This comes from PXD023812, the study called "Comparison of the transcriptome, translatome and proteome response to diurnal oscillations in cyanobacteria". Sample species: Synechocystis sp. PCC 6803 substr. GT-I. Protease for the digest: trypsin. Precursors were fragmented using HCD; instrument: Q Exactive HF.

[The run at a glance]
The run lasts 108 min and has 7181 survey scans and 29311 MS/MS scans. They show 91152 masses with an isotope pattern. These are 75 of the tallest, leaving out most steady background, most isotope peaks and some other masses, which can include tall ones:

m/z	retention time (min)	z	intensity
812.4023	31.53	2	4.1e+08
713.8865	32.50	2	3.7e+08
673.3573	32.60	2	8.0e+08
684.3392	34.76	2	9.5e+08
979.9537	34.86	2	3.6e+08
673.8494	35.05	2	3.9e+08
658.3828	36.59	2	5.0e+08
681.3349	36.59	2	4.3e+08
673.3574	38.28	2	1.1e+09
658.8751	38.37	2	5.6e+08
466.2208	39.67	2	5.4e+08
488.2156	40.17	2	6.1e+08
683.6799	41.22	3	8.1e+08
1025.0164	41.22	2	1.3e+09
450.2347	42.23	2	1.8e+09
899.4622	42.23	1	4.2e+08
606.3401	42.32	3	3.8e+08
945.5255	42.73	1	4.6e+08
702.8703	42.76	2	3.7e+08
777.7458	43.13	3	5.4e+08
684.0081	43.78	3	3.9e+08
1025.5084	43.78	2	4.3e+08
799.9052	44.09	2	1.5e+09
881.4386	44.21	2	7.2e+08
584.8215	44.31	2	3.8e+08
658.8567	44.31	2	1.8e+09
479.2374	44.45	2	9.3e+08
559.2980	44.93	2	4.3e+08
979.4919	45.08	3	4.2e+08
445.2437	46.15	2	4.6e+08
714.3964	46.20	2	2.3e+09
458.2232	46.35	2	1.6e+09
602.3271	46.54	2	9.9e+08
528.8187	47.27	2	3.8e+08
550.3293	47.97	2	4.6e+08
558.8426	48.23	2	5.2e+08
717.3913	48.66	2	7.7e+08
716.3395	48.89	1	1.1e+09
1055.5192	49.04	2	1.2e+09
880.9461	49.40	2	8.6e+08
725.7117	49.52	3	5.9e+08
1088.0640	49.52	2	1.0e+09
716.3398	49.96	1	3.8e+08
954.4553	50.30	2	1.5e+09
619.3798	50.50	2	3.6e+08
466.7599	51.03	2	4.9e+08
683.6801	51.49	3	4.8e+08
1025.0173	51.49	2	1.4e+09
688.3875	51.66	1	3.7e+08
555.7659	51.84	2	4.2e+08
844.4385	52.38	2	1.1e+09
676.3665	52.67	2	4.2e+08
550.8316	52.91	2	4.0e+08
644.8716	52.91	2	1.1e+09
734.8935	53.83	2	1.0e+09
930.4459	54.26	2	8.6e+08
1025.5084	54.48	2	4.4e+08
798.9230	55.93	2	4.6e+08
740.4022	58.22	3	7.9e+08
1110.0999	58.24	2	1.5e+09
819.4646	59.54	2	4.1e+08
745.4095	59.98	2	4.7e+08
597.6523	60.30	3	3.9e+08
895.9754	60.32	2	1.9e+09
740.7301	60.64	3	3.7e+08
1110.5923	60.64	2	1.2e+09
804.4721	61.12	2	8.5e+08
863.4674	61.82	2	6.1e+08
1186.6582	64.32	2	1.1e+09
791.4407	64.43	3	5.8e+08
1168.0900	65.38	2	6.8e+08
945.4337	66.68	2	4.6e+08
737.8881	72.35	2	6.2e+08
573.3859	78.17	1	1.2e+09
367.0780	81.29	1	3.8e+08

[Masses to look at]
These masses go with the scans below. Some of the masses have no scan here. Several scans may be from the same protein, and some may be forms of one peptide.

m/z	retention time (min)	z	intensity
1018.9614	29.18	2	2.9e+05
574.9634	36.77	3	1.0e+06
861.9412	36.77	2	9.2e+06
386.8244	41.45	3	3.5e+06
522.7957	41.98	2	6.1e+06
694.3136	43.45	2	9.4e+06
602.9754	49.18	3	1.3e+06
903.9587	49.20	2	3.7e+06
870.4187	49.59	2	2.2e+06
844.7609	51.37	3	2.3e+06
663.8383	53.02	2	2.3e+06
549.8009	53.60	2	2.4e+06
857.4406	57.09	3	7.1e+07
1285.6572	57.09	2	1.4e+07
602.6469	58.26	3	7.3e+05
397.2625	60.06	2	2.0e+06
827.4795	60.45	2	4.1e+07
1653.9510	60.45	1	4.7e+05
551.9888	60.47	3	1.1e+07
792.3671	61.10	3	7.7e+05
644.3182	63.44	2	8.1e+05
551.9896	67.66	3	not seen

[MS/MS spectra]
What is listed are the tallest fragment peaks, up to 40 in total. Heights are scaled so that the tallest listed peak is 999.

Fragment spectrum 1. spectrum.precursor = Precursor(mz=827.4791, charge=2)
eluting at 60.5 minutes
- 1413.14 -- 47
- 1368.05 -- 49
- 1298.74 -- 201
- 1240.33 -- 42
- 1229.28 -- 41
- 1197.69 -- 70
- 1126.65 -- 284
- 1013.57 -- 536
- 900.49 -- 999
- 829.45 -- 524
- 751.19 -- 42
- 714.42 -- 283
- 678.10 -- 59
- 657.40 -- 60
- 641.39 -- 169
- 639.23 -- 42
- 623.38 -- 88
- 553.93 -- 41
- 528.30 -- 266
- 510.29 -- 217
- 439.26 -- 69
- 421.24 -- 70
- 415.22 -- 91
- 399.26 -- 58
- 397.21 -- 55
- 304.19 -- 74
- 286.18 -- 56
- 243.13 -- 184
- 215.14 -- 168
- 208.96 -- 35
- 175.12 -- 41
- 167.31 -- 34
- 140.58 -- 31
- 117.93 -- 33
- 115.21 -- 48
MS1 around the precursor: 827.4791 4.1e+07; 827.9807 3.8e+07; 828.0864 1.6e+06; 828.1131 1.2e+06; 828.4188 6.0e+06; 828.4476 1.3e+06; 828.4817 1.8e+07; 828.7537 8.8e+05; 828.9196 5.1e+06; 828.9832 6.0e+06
Assignments:
175.12: y1
657.40: y7
714.42: y8
829.45: y9
900.49: y10
1013.57: y11
1126.65: y12
1197.69: y13
1298.74: y14
243.13: b2
528.30: b5
641.39: b6
439.26: b4-H2O
510.29: b5-H2O
623.38: b6-H2O
215.14: a2
286.18: int ITA
399.26: int LITA
First choice: ELITALIAN[Deamidated]GAAGLVAR - 0.99
From: Slr1275 protein (slr1275, P74187)

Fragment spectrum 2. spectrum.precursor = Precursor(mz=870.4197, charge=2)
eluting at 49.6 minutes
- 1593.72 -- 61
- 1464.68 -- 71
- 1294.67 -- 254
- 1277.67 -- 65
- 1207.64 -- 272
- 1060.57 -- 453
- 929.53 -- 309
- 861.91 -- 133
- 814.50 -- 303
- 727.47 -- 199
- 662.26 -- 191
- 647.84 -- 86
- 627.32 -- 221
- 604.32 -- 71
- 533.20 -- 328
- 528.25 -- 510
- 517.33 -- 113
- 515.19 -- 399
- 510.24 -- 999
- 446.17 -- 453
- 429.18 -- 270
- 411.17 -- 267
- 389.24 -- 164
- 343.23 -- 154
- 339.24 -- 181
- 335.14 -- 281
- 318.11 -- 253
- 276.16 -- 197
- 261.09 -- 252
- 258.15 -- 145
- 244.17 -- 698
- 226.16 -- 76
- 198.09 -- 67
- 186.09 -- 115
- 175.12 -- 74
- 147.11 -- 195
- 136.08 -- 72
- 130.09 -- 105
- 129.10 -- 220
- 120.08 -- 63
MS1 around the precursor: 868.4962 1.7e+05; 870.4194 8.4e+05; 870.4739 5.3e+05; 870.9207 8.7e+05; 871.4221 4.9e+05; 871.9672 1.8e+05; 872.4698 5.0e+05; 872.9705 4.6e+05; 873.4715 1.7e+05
Assignments:
147.11: y1
276.16: y2
389.24: y3
517.33: y4
727.47: y6
814.50: y7
929.53: y8
1060.57: y9
1207.64: y10
604.32: y10^2+
1294.67: y11
647.84: y11^2+
261.09: b2
318.11: b3
446.17: b4
533.20: b5
1464.68: b13
1593.72: b14
129.10: y1-H2O
130.09: y1-NH3
258.15: y2-H2O
515.19: b5-H2O
662.26: b6-H2O
861.91: p-NH3^2+
186.09: int GQ
339.24: int PLK
120.08: immonium F
136.08: immonium Y
First choice: YN[Ammonia-loss]GQSFMDSPLKIEK - 0.65; else YNGQ[Ammonia-loss]SFMDSPLKIEK - 0.10
The fragments leave the site open.
From: RNA-binding protein (slr0193, Q55765), if the peptide is right

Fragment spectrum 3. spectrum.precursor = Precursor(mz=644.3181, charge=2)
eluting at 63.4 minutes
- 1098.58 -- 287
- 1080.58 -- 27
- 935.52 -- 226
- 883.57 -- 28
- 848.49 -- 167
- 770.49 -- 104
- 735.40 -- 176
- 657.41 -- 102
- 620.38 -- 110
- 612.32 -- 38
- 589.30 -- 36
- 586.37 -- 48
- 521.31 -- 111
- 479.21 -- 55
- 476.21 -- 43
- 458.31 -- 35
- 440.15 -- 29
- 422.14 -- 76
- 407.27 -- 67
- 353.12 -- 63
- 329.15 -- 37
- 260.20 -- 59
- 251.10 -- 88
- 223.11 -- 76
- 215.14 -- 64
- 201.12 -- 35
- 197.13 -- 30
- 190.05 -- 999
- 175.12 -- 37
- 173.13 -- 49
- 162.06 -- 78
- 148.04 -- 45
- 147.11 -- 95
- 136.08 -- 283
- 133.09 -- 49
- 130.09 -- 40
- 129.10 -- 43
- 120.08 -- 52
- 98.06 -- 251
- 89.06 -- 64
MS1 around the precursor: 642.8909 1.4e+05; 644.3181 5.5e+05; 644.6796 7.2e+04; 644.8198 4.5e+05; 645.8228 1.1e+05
Assignments:
147.11: y1
260.20: y2
407.27: y3
521.31: y4
620.38: y5
735.40: y6
848.49: y7
935.52: y8
1098.58: y9
190.05: b1
353.12: b2
440.15: b3
129.10: y1-H2O
130.09: y1-NH3
1080.58: y9-H2O
422.14: b3-H2O
162.06: a1
612.32: p-CH4SO^2+
173.13: int SL-CO
201.12: int SL
223.11: int YS-CO
251.10: int YS
329.15: int DVN
476.21: int DVNF
479.21: int YSLD
120.08: immonium F
136.08: immonium Y
First choice: [Acetyl]-M[Oxidation]YSLDVNFLK - 0.99
From: Slr1275 protein (slr1275, P74187)

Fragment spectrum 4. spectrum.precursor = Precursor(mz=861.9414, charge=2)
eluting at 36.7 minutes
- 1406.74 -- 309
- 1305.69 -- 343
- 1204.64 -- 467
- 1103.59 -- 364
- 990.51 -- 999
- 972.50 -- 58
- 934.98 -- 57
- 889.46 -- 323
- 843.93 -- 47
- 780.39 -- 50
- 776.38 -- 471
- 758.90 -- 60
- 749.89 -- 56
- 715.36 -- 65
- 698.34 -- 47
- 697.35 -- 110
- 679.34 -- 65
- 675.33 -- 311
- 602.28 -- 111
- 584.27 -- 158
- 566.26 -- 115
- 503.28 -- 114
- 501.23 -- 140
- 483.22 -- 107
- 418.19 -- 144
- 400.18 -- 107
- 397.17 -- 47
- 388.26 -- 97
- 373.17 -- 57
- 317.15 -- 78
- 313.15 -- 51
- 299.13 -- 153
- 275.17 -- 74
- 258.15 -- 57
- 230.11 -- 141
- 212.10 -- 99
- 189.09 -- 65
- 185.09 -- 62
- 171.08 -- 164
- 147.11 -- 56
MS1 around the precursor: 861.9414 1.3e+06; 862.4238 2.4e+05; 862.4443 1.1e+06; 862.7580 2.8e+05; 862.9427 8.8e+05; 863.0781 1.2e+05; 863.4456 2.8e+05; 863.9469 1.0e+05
Assignments:
147.11: y1
275.17: y2
388.26: y3
503.28: y4
675.33: y6
776.38: y7
889.46: y8
990.51: y9
1103.59: y10
1204.64: y11
1305.69: y12
1406.74: y13
189.09: b2
317.15: b3
418.19: b4
258.15: y2-NH3
972.50: y9-H2O
758.90: y14-H2O^2+
171.08: b2-H2O
299.13: b3-H2O
400.18: b4-H2O
501.23: b5-H2O
602.28: b6-H2O
715.36: b7-H2O
212.10: int TQ-H2O
230.11: int TQ
First choice: STQTTTITLTGDDLQK - 0.99
From: Slr1275 protein (slr1275, P74187)

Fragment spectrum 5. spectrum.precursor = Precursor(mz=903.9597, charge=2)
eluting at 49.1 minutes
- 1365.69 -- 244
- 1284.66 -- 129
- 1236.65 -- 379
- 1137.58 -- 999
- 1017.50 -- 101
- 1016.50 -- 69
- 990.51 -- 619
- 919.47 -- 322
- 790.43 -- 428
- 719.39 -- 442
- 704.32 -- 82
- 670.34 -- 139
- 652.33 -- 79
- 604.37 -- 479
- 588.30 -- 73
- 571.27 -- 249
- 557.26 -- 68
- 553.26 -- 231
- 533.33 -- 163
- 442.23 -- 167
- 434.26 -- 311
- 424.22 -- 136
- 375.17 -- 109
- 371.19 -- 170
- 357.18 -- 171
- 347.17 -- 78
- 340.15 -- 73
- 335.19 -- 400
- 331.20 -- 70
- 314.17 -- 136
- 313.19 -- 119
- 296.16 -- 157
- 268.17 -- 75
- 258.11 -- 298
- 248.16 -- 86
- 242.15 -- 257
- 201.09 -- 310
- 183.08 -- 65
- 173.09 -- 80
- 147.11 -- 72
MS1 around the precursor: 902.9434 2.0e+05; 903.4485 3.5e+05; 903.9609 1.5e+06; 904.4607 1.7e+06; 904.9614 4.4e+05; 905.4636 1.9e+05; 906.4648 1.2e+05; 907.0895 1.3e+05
Assignments:
147.11: y1
248.16: y2
335.19: y3
434.26: y4
533.33: y5
604.37: y6
719.39: y7
790.43: y8
919.47: y9
990.51: y10
1137.58: y11
1236.65: y12
1365.69: y13
201.09: b2
314.17: b3
442.23: b4
571.27: b5
670.34: b6
183.08: b2-H2O
296.16: b3-H2O
424.22: b4-H2O
553.26: b5-H2O
652.33: b6-H2O
173.09: a2
242.15: int LQ
258.11: int QE
313.19: int ALQ
357.18: int QEV
371.19: int LQE
First choice: EALQEVFAEAN[Deamidated]AVVSTK - 0.99
From: RNA-binding protein (slr0193, Q55765)

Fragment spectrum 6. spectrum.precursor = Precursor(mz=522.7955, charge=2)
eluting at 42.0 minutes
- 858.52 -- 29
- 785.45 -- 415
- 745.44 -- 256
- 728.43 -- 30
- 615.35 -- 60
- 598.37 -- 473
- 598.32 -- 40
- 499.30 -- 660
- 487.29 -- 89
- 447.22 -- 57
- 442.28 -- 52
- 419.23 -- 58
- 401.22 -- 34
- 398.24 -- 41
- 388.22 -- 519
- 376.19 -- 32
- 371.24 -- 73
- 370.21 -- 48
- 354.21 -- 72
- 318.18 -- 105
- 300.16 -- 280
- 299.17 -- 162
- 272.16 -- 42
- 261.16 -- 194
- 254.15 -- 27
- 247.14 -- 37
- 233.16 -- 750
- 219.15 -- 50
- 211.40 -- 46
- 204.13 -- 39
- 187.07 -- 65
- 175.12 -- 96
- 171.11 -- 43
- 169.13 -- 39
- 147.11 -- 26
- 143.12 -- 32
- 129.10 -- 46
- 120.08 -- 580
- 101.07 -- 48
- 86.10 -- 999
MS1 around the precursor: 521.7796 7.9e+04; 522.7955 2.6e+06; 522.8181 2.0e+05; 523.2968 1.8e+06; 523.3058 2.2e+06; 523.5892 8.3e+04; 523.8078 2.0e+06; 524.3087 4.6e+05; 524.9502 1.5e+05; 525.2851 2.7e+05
Assignments:
175.12: y1
371.24: y3
442.28: y4
499.30: y5
598.37: y6
745.44: y7
858.52: y8
187.07: b2
300.16: b3
447.22: b4
354.21: y3-NH3
272.16: a3
419.23: a4
219.15: int FV-CO
247.14: int FV
376.19: int DLF
86.10: immonium L/I
120.08: immonium F
First choice: ADLFVGAPVR - 0.99
From: Ssl3451 protein (ssl3451, P73286)
Likely also present: FIGLQVPSGK/2 at m/z 523.31, with y1 147.11, y2 204.13, b2 261.16, b3 318.18, y4 388.22, y5 487.29, y6 615.35, y7 728.43, y8 785.45

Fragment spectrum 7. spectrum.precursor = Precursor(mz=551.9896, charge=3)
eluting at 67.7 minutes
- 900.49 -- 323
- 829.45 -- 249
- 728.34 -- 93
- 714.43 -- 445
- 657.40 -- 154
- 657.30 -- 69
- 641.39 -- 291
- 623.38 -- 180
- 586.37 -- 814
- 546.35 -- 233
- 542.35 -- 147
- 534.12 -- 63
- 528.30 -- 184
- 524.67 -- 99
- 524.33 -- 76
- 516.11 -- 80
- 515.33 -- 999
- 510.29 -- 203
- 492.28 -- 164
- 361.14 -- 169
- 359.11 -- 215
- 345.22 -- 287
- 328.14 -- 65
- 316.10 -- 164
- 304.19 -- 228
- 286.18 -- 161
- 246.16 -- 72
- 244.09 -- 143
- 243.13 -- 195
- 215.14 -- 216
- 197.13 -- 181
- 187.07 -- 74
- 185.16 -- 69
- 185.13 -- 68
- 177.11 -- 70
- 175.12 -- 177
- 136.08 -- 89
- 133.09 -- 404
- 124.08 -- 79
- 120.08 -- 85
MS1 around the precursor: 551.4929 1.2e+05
The same neutral mass as scan 1, in a different charge state, but 7 min later. Shared peaks include that scan's b2, b5, b6, y1, y7, y8, y9 and y10.
Assignments:
175.12: y1
246.16: y2
345.22: y3
515.33: y5
586.37: y6
657.40: y7
714.43: y8
829.45: y9
900.49: y10
243.13: b2
528.30: b5
641.39: b6
510.29: b5-H2O
623.38: b6-H2O
215.14: a2
185.13: int AL
187.07: int AN[Deamidated]
244.09: int AN[Deamidated]G
286.18: int ITA
First choice: ELITALIAN[Deamidated]GAAGLVAR - 0.90
From: Slr1275 protein (slr1275, P74187)

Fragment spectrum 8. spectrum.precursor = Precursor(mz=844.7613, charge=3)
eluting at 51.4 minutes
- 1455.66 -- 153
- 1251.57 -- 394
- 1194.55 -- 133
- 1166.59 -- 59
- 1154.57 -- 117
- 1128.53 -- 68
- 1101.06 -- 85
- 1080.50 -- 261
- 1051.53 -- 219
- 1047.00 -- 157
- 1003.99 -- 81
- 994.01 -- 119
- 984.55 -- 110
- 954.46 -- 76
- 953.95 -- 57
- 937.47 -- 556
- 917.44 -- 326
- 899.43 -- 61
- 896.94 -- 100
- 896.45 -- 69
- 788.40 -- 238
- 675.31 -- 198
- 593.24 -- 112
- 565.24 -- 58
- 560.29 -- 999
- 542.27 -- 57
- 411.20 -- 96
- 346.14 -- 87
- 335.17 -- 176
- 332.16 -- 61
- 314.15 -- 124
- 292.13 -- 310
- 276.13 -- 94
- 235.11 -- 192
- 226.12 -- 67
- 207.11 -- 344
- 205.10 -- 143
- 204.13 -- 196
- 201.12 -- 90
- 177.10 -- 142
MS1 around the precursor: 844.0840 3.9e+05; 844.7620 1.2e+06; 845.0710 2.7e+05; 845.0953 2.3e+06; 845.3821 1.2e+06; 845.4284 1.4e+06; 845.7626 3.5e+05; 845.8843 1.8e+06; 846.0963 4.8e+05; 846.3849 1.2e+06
Assignments:
937.47: y17^2+
994.01: y18^2+
1051.53: y19^2+
1101.06: y20^2+
1166.59: y21^2+
201.12: b2
332.16: b3
917.44: y8-H2O
314.15: b3-H2O
899.43: b17-NH3^2+
346.14: int MVD
First choice: VTMVDLPLGATEDRVC[Carbamidomethyl]GTIDIEK - 0.60
From: Magnesium-chelatase subunit ChlI (chlI, P51634), if the peptide is right
Likely also present: SFGFGNYELDPQMGK/2 at m/z 845.38, with y2 204.13, b2 235.11, b3 292.13, y3 335.17, y5 560.29, y6 675.31, y7 788.40, y9 1080.50, y10 1194.55, y11 1251.57, y13 1455.66

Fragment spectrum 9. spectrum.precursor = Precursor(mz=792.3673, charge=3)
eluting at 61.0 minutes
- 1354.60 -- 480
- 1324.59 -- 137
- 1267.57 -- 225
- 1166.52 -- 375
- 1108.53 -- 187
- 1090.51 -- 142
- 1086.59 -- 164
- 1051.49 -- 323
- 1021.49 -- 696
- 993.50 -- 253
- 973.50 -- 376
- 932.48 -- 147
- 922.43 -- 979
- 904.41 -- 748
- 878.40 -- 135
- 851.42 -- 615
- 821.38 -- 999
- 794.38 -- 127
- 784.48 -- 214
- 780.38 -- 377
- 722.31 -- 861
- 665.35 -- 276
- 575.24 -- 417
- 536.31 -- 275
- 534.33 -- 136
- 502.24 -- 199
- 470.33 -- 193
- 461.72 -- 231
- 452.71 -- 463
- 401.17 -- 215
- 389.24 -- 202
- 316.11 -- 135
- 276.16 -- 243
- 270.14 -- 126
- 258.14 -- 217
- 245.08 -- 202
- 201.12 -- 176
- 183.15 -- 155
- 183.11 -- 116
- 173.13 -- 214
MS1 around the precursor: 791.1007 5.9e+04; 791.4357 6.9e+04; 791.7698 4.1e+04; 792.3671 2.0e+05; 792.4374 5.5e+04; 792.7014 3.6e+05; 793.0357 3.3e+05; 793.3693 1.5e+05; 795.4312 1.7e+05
Assignments:
276.16: y2
389.24: y3
536.31: y4
665.35: y5
780.38: y6
851.42: y7
1051.49: y9
1166.52: y10
1267.57: y11
1354.60: y12
575.24: b5
722.31: b6
821.38: b7
461.72: b8^2+
1021.49: b9
1108.53: b10
1324.59: b12
258.14: y2-H2O
904.41: b8-H2O
452.71: b8-H2O^2+
502.24: b9-H2O^2+
1090.51: b10-H2O
993.50: a9
173.13: int VT-CO
183.11: int VT-H2O
201.12: int VT
245.08: int DE
316.11: int DEA
First choice: C[Pyro-carbamidomethyl]RGFAFVTVSTDEAADEFIEK - 0.70
From: RNA-binding protein (slr0193, Q55765), if the peptide is right

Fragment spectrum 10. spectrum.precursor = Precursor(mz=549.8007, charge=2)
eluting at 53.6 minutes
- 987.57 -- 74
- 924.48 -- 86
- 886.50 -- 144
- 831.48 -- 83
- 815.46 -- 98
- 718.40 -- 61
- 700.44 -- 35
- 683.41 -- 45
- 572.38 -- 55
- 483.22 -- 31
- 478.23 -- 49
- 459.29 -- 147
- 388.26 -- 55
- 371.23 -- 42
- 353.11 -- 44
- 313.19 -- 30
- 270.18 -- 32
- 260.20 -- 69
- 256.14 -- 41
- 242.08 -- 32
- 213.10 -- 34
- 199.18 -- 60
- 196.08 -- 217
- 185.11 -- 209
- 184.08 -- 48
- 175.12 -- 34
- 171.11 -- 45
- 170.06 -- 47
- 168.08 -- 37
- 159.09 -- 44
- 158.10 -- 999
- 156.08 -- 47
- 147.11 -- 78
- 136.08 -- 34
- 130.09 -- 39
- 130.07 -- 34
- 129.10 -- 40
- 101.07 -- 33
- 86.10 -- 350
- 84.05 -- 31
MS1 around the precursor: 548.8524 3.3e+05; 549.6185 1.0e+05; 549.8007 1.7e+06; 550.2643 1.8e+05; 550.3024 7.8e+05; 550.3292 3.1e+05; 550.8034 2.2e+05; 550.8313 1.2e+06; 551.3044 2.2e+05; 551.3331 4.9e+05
Assignments:
147.11: y1
260.20: y2
388.26: y3
459.29: y4
572.38: y5
700.44: y6
815.46: y7
886.50: y8
213.10: b1
129.10: y1-H2O
130.09: y1-NH3
371.23: y3-NH3
683.41: y6-NH3
185.11: a1
256.14: a2
313.19: int QLA
84.05: immonium Q-NH3
86.10: immonium L/I
101.07: immonium Q
159.09: immonium W
First choice: [Delta:H(2)C(2)]-WADQLAQLK - 0.90
From: RNA-binding protein (slr0193, Q55765)

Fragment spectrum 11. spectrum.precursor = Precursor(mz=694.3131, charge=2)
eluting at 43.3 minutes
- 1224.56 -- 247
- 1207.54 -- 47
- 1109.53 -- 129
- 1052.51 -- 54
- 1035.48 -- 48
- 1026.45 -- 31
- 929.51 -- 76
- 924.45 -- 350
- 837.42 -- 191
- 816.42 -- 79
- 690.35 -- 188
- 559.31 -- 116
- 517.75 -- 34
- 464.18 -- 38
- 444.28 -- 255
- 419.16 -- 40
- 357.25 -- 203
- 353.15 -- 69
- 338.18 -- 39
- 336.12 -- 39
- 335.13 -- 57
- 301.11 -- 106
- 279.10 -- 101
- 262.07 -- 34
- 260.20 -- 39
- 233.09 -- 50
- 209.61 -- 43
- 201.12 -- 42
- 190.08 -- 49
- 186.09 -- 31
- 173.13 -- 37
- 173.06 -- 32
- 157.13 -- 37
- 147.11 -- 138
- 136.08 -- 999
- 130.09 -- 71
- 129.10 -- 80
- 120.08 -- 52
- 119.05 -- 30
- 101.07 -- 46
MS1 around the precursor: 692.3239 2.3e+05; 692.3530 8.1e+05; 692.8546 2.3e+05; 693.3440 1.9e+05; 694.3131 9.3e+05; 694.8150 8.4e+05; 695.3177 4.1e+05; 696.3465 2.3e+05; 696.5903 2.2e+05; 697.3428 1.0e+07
Assignments:
147.11: y1
260.20: y2
357.25: y3
444.28: y4
559.31: y5
690.35: y6
837.42: y7
924.45: y8
1052.51: y9
1109.53: y10
1224.56: y11
279.10: b2
336.12: b3
464.18: b4
129.10: y1-H2O
130.09: y1-NH3
1035.48: y9-NH3
517.75: y9-H2O^2+
1207.54: y11-NH3
262.07: b2-NH3
173.06: int N[Deamidated]G
186.09: int GQ
301.11: int N[Deamidated]GQ
101.07: immonium Q
120.08: immonium F
136.08: immonium Y
First choice: YN[Deamidated]GQSFMDSPLK - 0.99
From: RNA-binding protein (slr0193, Q55765)

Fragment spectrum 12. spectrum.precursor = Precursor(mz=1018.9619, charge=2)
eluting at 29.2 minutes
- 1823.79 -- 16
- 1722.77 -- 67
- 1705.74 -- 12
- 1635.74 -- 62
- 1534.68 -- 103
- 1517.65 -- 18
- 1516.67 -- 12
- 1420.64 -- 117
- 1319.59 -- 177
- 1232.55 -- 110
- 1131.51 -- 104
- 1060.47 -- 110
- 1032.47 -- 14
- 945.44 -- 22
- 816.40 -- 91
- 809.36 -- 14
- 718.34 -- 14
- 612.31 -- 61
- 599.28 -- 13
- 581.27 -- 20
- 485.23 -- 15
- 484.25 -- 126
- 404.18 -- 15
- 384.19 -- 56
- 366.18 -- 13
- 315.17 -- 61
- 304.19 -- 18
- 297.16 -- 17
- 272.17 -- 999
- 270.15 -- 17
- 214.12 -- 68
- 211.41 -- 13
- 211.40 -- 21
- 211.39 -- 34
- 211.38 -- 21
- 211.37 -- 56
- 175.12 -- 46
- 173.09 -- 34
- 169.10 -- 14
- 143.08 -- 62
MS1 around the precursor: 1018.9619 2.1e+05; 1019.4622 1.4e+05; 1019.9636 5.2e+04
Assignments:
175.12: y1
272.17: y2
484.25: y4
612.31: y5
816.40: y7
945.44: y8
1060.47: y9
1131.51: y10
1232.55: y11
1319.59: y12
1420.64: y13
1534.68: y14
1635.74: y15
1722.77: y16
1823.79: y17
143.08: b2
214.12: b3
315.17: b4
718.34: b8
1516.67: y14-H2O
1517.65: y14-NH3
809.36: y15-H2O^2+
1705.74: y16-NH3
297.16: b4-H2O
384.19: b5-H2O
485.23: b6-H2O
599.28: b7-H2O
173.09: int AT
404.18: int TSTN
First choice: AAATSTNTSTAS[Formyl]EGFQPDPR - 0.90
From: RNA-binding protein (slr0193, Q55765)

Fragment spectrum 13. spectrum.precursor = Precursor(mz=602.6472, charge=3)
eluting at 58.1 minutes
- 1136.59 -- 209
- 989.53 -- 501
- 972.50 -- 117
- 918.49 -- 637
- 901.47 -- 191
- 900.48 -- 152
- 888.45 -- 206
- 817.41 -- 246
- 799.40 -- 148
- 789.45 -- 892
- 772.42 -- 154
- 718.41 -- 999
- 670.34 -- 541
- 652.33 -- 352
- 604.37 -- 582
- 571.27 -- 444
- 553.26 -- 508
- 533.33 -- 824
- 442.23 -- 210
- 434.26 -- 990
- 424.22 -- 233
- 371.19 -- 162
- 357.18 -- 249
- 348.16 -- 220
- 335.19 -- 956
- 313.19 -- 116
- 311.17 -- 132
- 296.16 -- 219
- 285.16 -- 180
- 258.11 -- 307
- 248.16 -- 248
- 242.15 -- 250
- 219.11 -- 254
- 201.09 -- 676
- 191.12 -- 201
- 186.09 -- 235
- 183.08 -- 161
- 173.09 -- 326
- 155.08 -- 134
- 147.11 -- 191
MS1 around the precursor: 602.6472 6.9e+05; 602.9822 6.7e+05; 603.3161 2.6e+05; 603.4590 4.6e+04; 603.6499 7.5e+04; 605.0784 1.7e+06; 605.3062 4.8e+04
Against scan 5, the neutral mass is about 0.99 Da lighter. The peaks in common include that scan's b5, b6, y1, y2, y3, y4, y5 and y6. Shifted by that mass: that scan's y7 to 718.41, y8 to 789.45, y9 to 918.49, y10 to 989.53, y11 to 1136.59.
Assignments:
147.11: y1
248.16: y2
335.19: y3
434.26: y4
533.33: y5
604.37: y6
718.41: y7
789.45: y8
918.49: y9
989.53: y10
1136.59: y11
201.09: b2
442.23: b4
571.27: b5
670.34: b6
817.41: b7
888.45: b8
772.42: y8-NH3
900.48: y9-H2O
901.47: y9-NH3
972.50: y10-NH3
183.08: b2-H2O
296.16: b3-H2O
424.22: b4-H2O
553.26: b5-H2O
652.33: b6-H2O
799.40: b7-H2O
173.09: a2
186.09: int AN
191.12: int FA-CO
219.11: int FA
242.15: int LQ
258.11: int QE
285.16: int NAV
313.19: int ALQ
348.16: int FAE
357.18: int QEV
371.19: int LQE
First choice: EALQEVFAEANAVVSTK - 0.99
From: RNA-binding protein (slr0193, Q55765)

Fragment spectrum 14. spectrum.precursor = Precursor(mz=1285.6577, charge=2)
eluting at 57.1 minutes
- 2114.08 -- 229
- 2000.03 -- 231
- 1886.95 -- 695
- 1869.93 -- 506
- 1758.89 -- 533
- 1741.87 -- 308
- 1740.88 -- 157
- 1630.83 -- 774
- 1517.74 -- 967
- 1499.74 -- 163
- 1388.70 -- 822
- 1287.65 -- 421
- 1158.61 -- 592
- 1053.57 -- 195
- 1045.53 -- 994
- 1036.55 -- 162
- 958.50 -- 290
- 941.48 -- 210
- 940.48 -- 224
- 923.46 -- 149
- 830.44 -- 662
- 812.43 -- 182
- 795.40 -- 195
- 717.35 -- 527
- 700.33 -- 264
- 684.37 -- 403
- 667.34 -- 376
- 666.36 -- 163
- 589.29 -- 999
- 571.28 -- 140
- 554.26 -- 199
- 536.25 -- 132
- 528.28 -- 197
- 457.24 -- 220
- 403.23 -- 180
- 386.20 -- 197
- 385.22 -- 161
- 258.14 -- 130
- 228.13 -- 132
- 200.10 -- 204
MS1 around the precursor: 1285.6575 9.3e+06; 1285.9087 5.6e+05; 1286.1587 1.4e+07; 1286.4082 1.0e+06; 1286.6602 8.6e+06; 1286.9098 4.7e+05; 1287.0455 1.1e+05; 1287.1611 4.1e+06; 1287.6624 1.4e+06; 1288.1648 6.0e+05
Assignments:
403.23: y3
589.29: y5
717.35: y6
830.44: y7
958.50: y8
1045.53: y9
1158.61: y10
1287.65: y11
1388.70: y12
1517.74: y13
1630.83: y14
1758.89: y15
1886.95: y16
2000.03: y17
2114.08: y18
228.13: b3
457.24: b5
571.28: b6
684.37: b7
812.43: b8
940.48: b9
1053.57: b10
1740.88: b16
258.14: y2-NH3
385.22: y3-H2O
386.20: y3-NH3
700.33: y6-NH3
941.48: y8-NH3
1499.74: y13-H2O
1741.87: y15-NH3
1869.93: y16-NH3
554.26: b6-NH3
666.36: b7-H2O
667.34: b7-NH3
795.40: b8-NH3
923.46: b9-NH3
1036.55: b10-NH3
200.10: int AQ
First choice: GVAQTNIQQLETELSQLQGEQQK - 0.99
From: Slr1275 protein (slr1275, P74187)

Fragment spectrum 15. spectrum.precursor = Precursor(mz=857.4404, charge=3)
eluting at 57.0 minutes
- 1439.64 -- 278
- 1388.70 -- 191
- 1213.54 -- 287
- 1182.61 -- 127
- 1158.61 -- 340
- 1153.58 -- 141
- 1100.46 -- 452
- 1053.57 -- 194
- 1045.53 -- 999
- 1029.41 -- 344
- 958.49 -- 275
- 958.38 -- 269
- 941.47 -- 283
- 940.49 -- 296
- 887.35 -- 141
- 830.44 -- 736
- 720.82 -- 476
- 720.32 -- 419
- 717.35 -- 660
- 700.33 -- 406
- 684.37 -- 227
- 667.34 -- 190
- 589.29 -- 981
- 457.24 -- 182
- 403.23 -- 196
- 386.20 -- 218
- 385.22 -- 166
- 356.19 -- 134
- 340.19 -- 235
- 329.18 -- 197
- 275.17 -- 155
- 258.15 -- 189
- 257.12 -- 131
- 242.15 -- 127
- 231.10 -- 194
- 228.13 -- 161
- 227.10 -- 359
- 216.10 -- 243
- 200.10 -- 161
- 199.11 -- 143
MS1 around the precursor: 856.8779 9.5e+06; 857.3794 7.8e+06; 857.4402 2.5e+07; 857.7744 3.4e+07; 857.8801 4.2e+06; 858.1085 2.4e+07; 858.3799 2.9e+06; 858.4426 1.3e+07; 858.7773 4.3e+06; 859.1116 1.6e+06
Same neutral mass as scan 14, in a different charge state and at about the same time. Shared peaks include scan 14's y3, y5, y6, y7, y8, y9, y10 and y12.
Assignments:
275.17: y2
403.23: y3
589.29: y5
717.35: y6
830.44: y7
958.49: y8
1045.53: y9
1158.61: y10
1388.70: y12
228.13: b3
356.19: b4
457.24: b5
684.37: b7
940.49: b9
1053.57: b10
1182.61: b11
258.15: y2-NH3
385.22: y3-H2O
386.20: y3-NH3
700.33: y6-NH3
941.47: y8-NH3
667.34: b7-NH3
200.10: int AQ
216.10: int TN
231.10: int ET
242.15: int IQ
257.12: int QQ
329.18: int TNI
First choice: GVAQTNIQQLETELSQLQGEQQK - 0.99
From: Slr1275 protein (slr1275, P74187)

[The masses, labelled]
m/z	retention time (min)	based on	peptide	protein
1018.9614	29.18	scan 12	AAATSTNTSTAS[Formyl]EGFQPDPR	RNA-binding protein (Q55765)
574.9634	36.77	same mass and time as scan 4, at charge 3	STQTTTITLTGDDLQK	Slr1275 protein (P74187)
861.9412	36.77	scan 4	STQTTTITLTGDDLQK	Slr1275 protein (P74187)
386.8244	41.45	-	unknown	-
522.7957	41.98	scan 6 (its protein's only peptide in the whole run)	ADLFVGAPVR	Ssl3451 protein (P73286) (rests on one peptide)
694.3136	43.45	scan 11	YN[Deamidated]GQSFMDSPLK	RNA-binding protein (Q55765)
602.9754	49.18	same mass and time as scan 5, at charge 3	EALQEVFAEAN[Deamidated]AVVSTK	RNA-binding protein (Q55765)
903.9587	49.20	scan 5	EALQEVFAEAN[Deamidated]AVVSTK	RNA-binding protein (Q55765)
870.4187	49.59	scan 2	YN[Ammonia-loss]GQSFMDSPLKIEK (uncertain)	RNA-binding protein (Q55765), if the peptide is right
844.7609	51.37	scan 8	VTMVDLPLGATEDRVC[Carbamidomethyl]GTIDIEK (uncertain)	chlI, if the peptide is right
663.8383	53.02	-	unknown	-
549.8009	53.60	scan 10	[Delta:H(2)C(2)]-WADQLAQLK	RNA-binding protein (Q55765)
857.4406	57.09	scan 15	GVAQTNIQQLETELSQLQGEQQK	Slr1275 protein (P74187)
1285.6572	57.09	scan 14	GVAQTNIQQLETELSQLQGEQQK	Slr1275 protein (P74187)
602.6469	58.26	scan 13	EALQEVFAEANAVVSTK	RNA-binding protein (Q55765)
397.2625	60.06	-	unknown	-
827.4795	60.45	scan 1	ELITALIAN[Deamidated]GAAGLVAR	Slr1275 protein (P74187)
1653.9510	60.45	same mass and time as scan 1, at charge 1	ELITALIAN[Deamidated]GAAGLVAR	Slr1275 protein (P74187)
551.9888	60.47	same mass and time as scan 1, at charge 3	ELITALIAN[Deamidated]GAAGLVAR	Slr1275 protein (P74187)
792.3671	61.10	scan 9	C[Pyro-carbamidomethyl]RGFAFVTVSTDEAADEFIEK (uncertain)	RNA-binding protein (Q55765), if the peptide is right
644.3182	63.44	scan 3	[Acetyl]-M[Oxidation]YSLDVNFLK	Slr1275 protein (P74187)
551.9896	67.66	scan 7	ELITALIAN[Deamidated]GAAGLVAR	Slr1275 protein (P74187)

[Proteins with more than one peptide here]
- Scans 1, 3, 4, 7, 14 and 15: 4 peptides of Slr1275 protein (slr1275, P74187). These scans cover residues 1-10, 19-34, 64-86 and 228-244 of its 284 residues.
- Scans 5, 10, 11, 12 and 13: 4 peptides of RNA-binding protein (slr0193, Q55765). These scans cover residues 18-34, 65-76 and 116-144 of its 151 residues. Scans 2 and 9 may belong here too.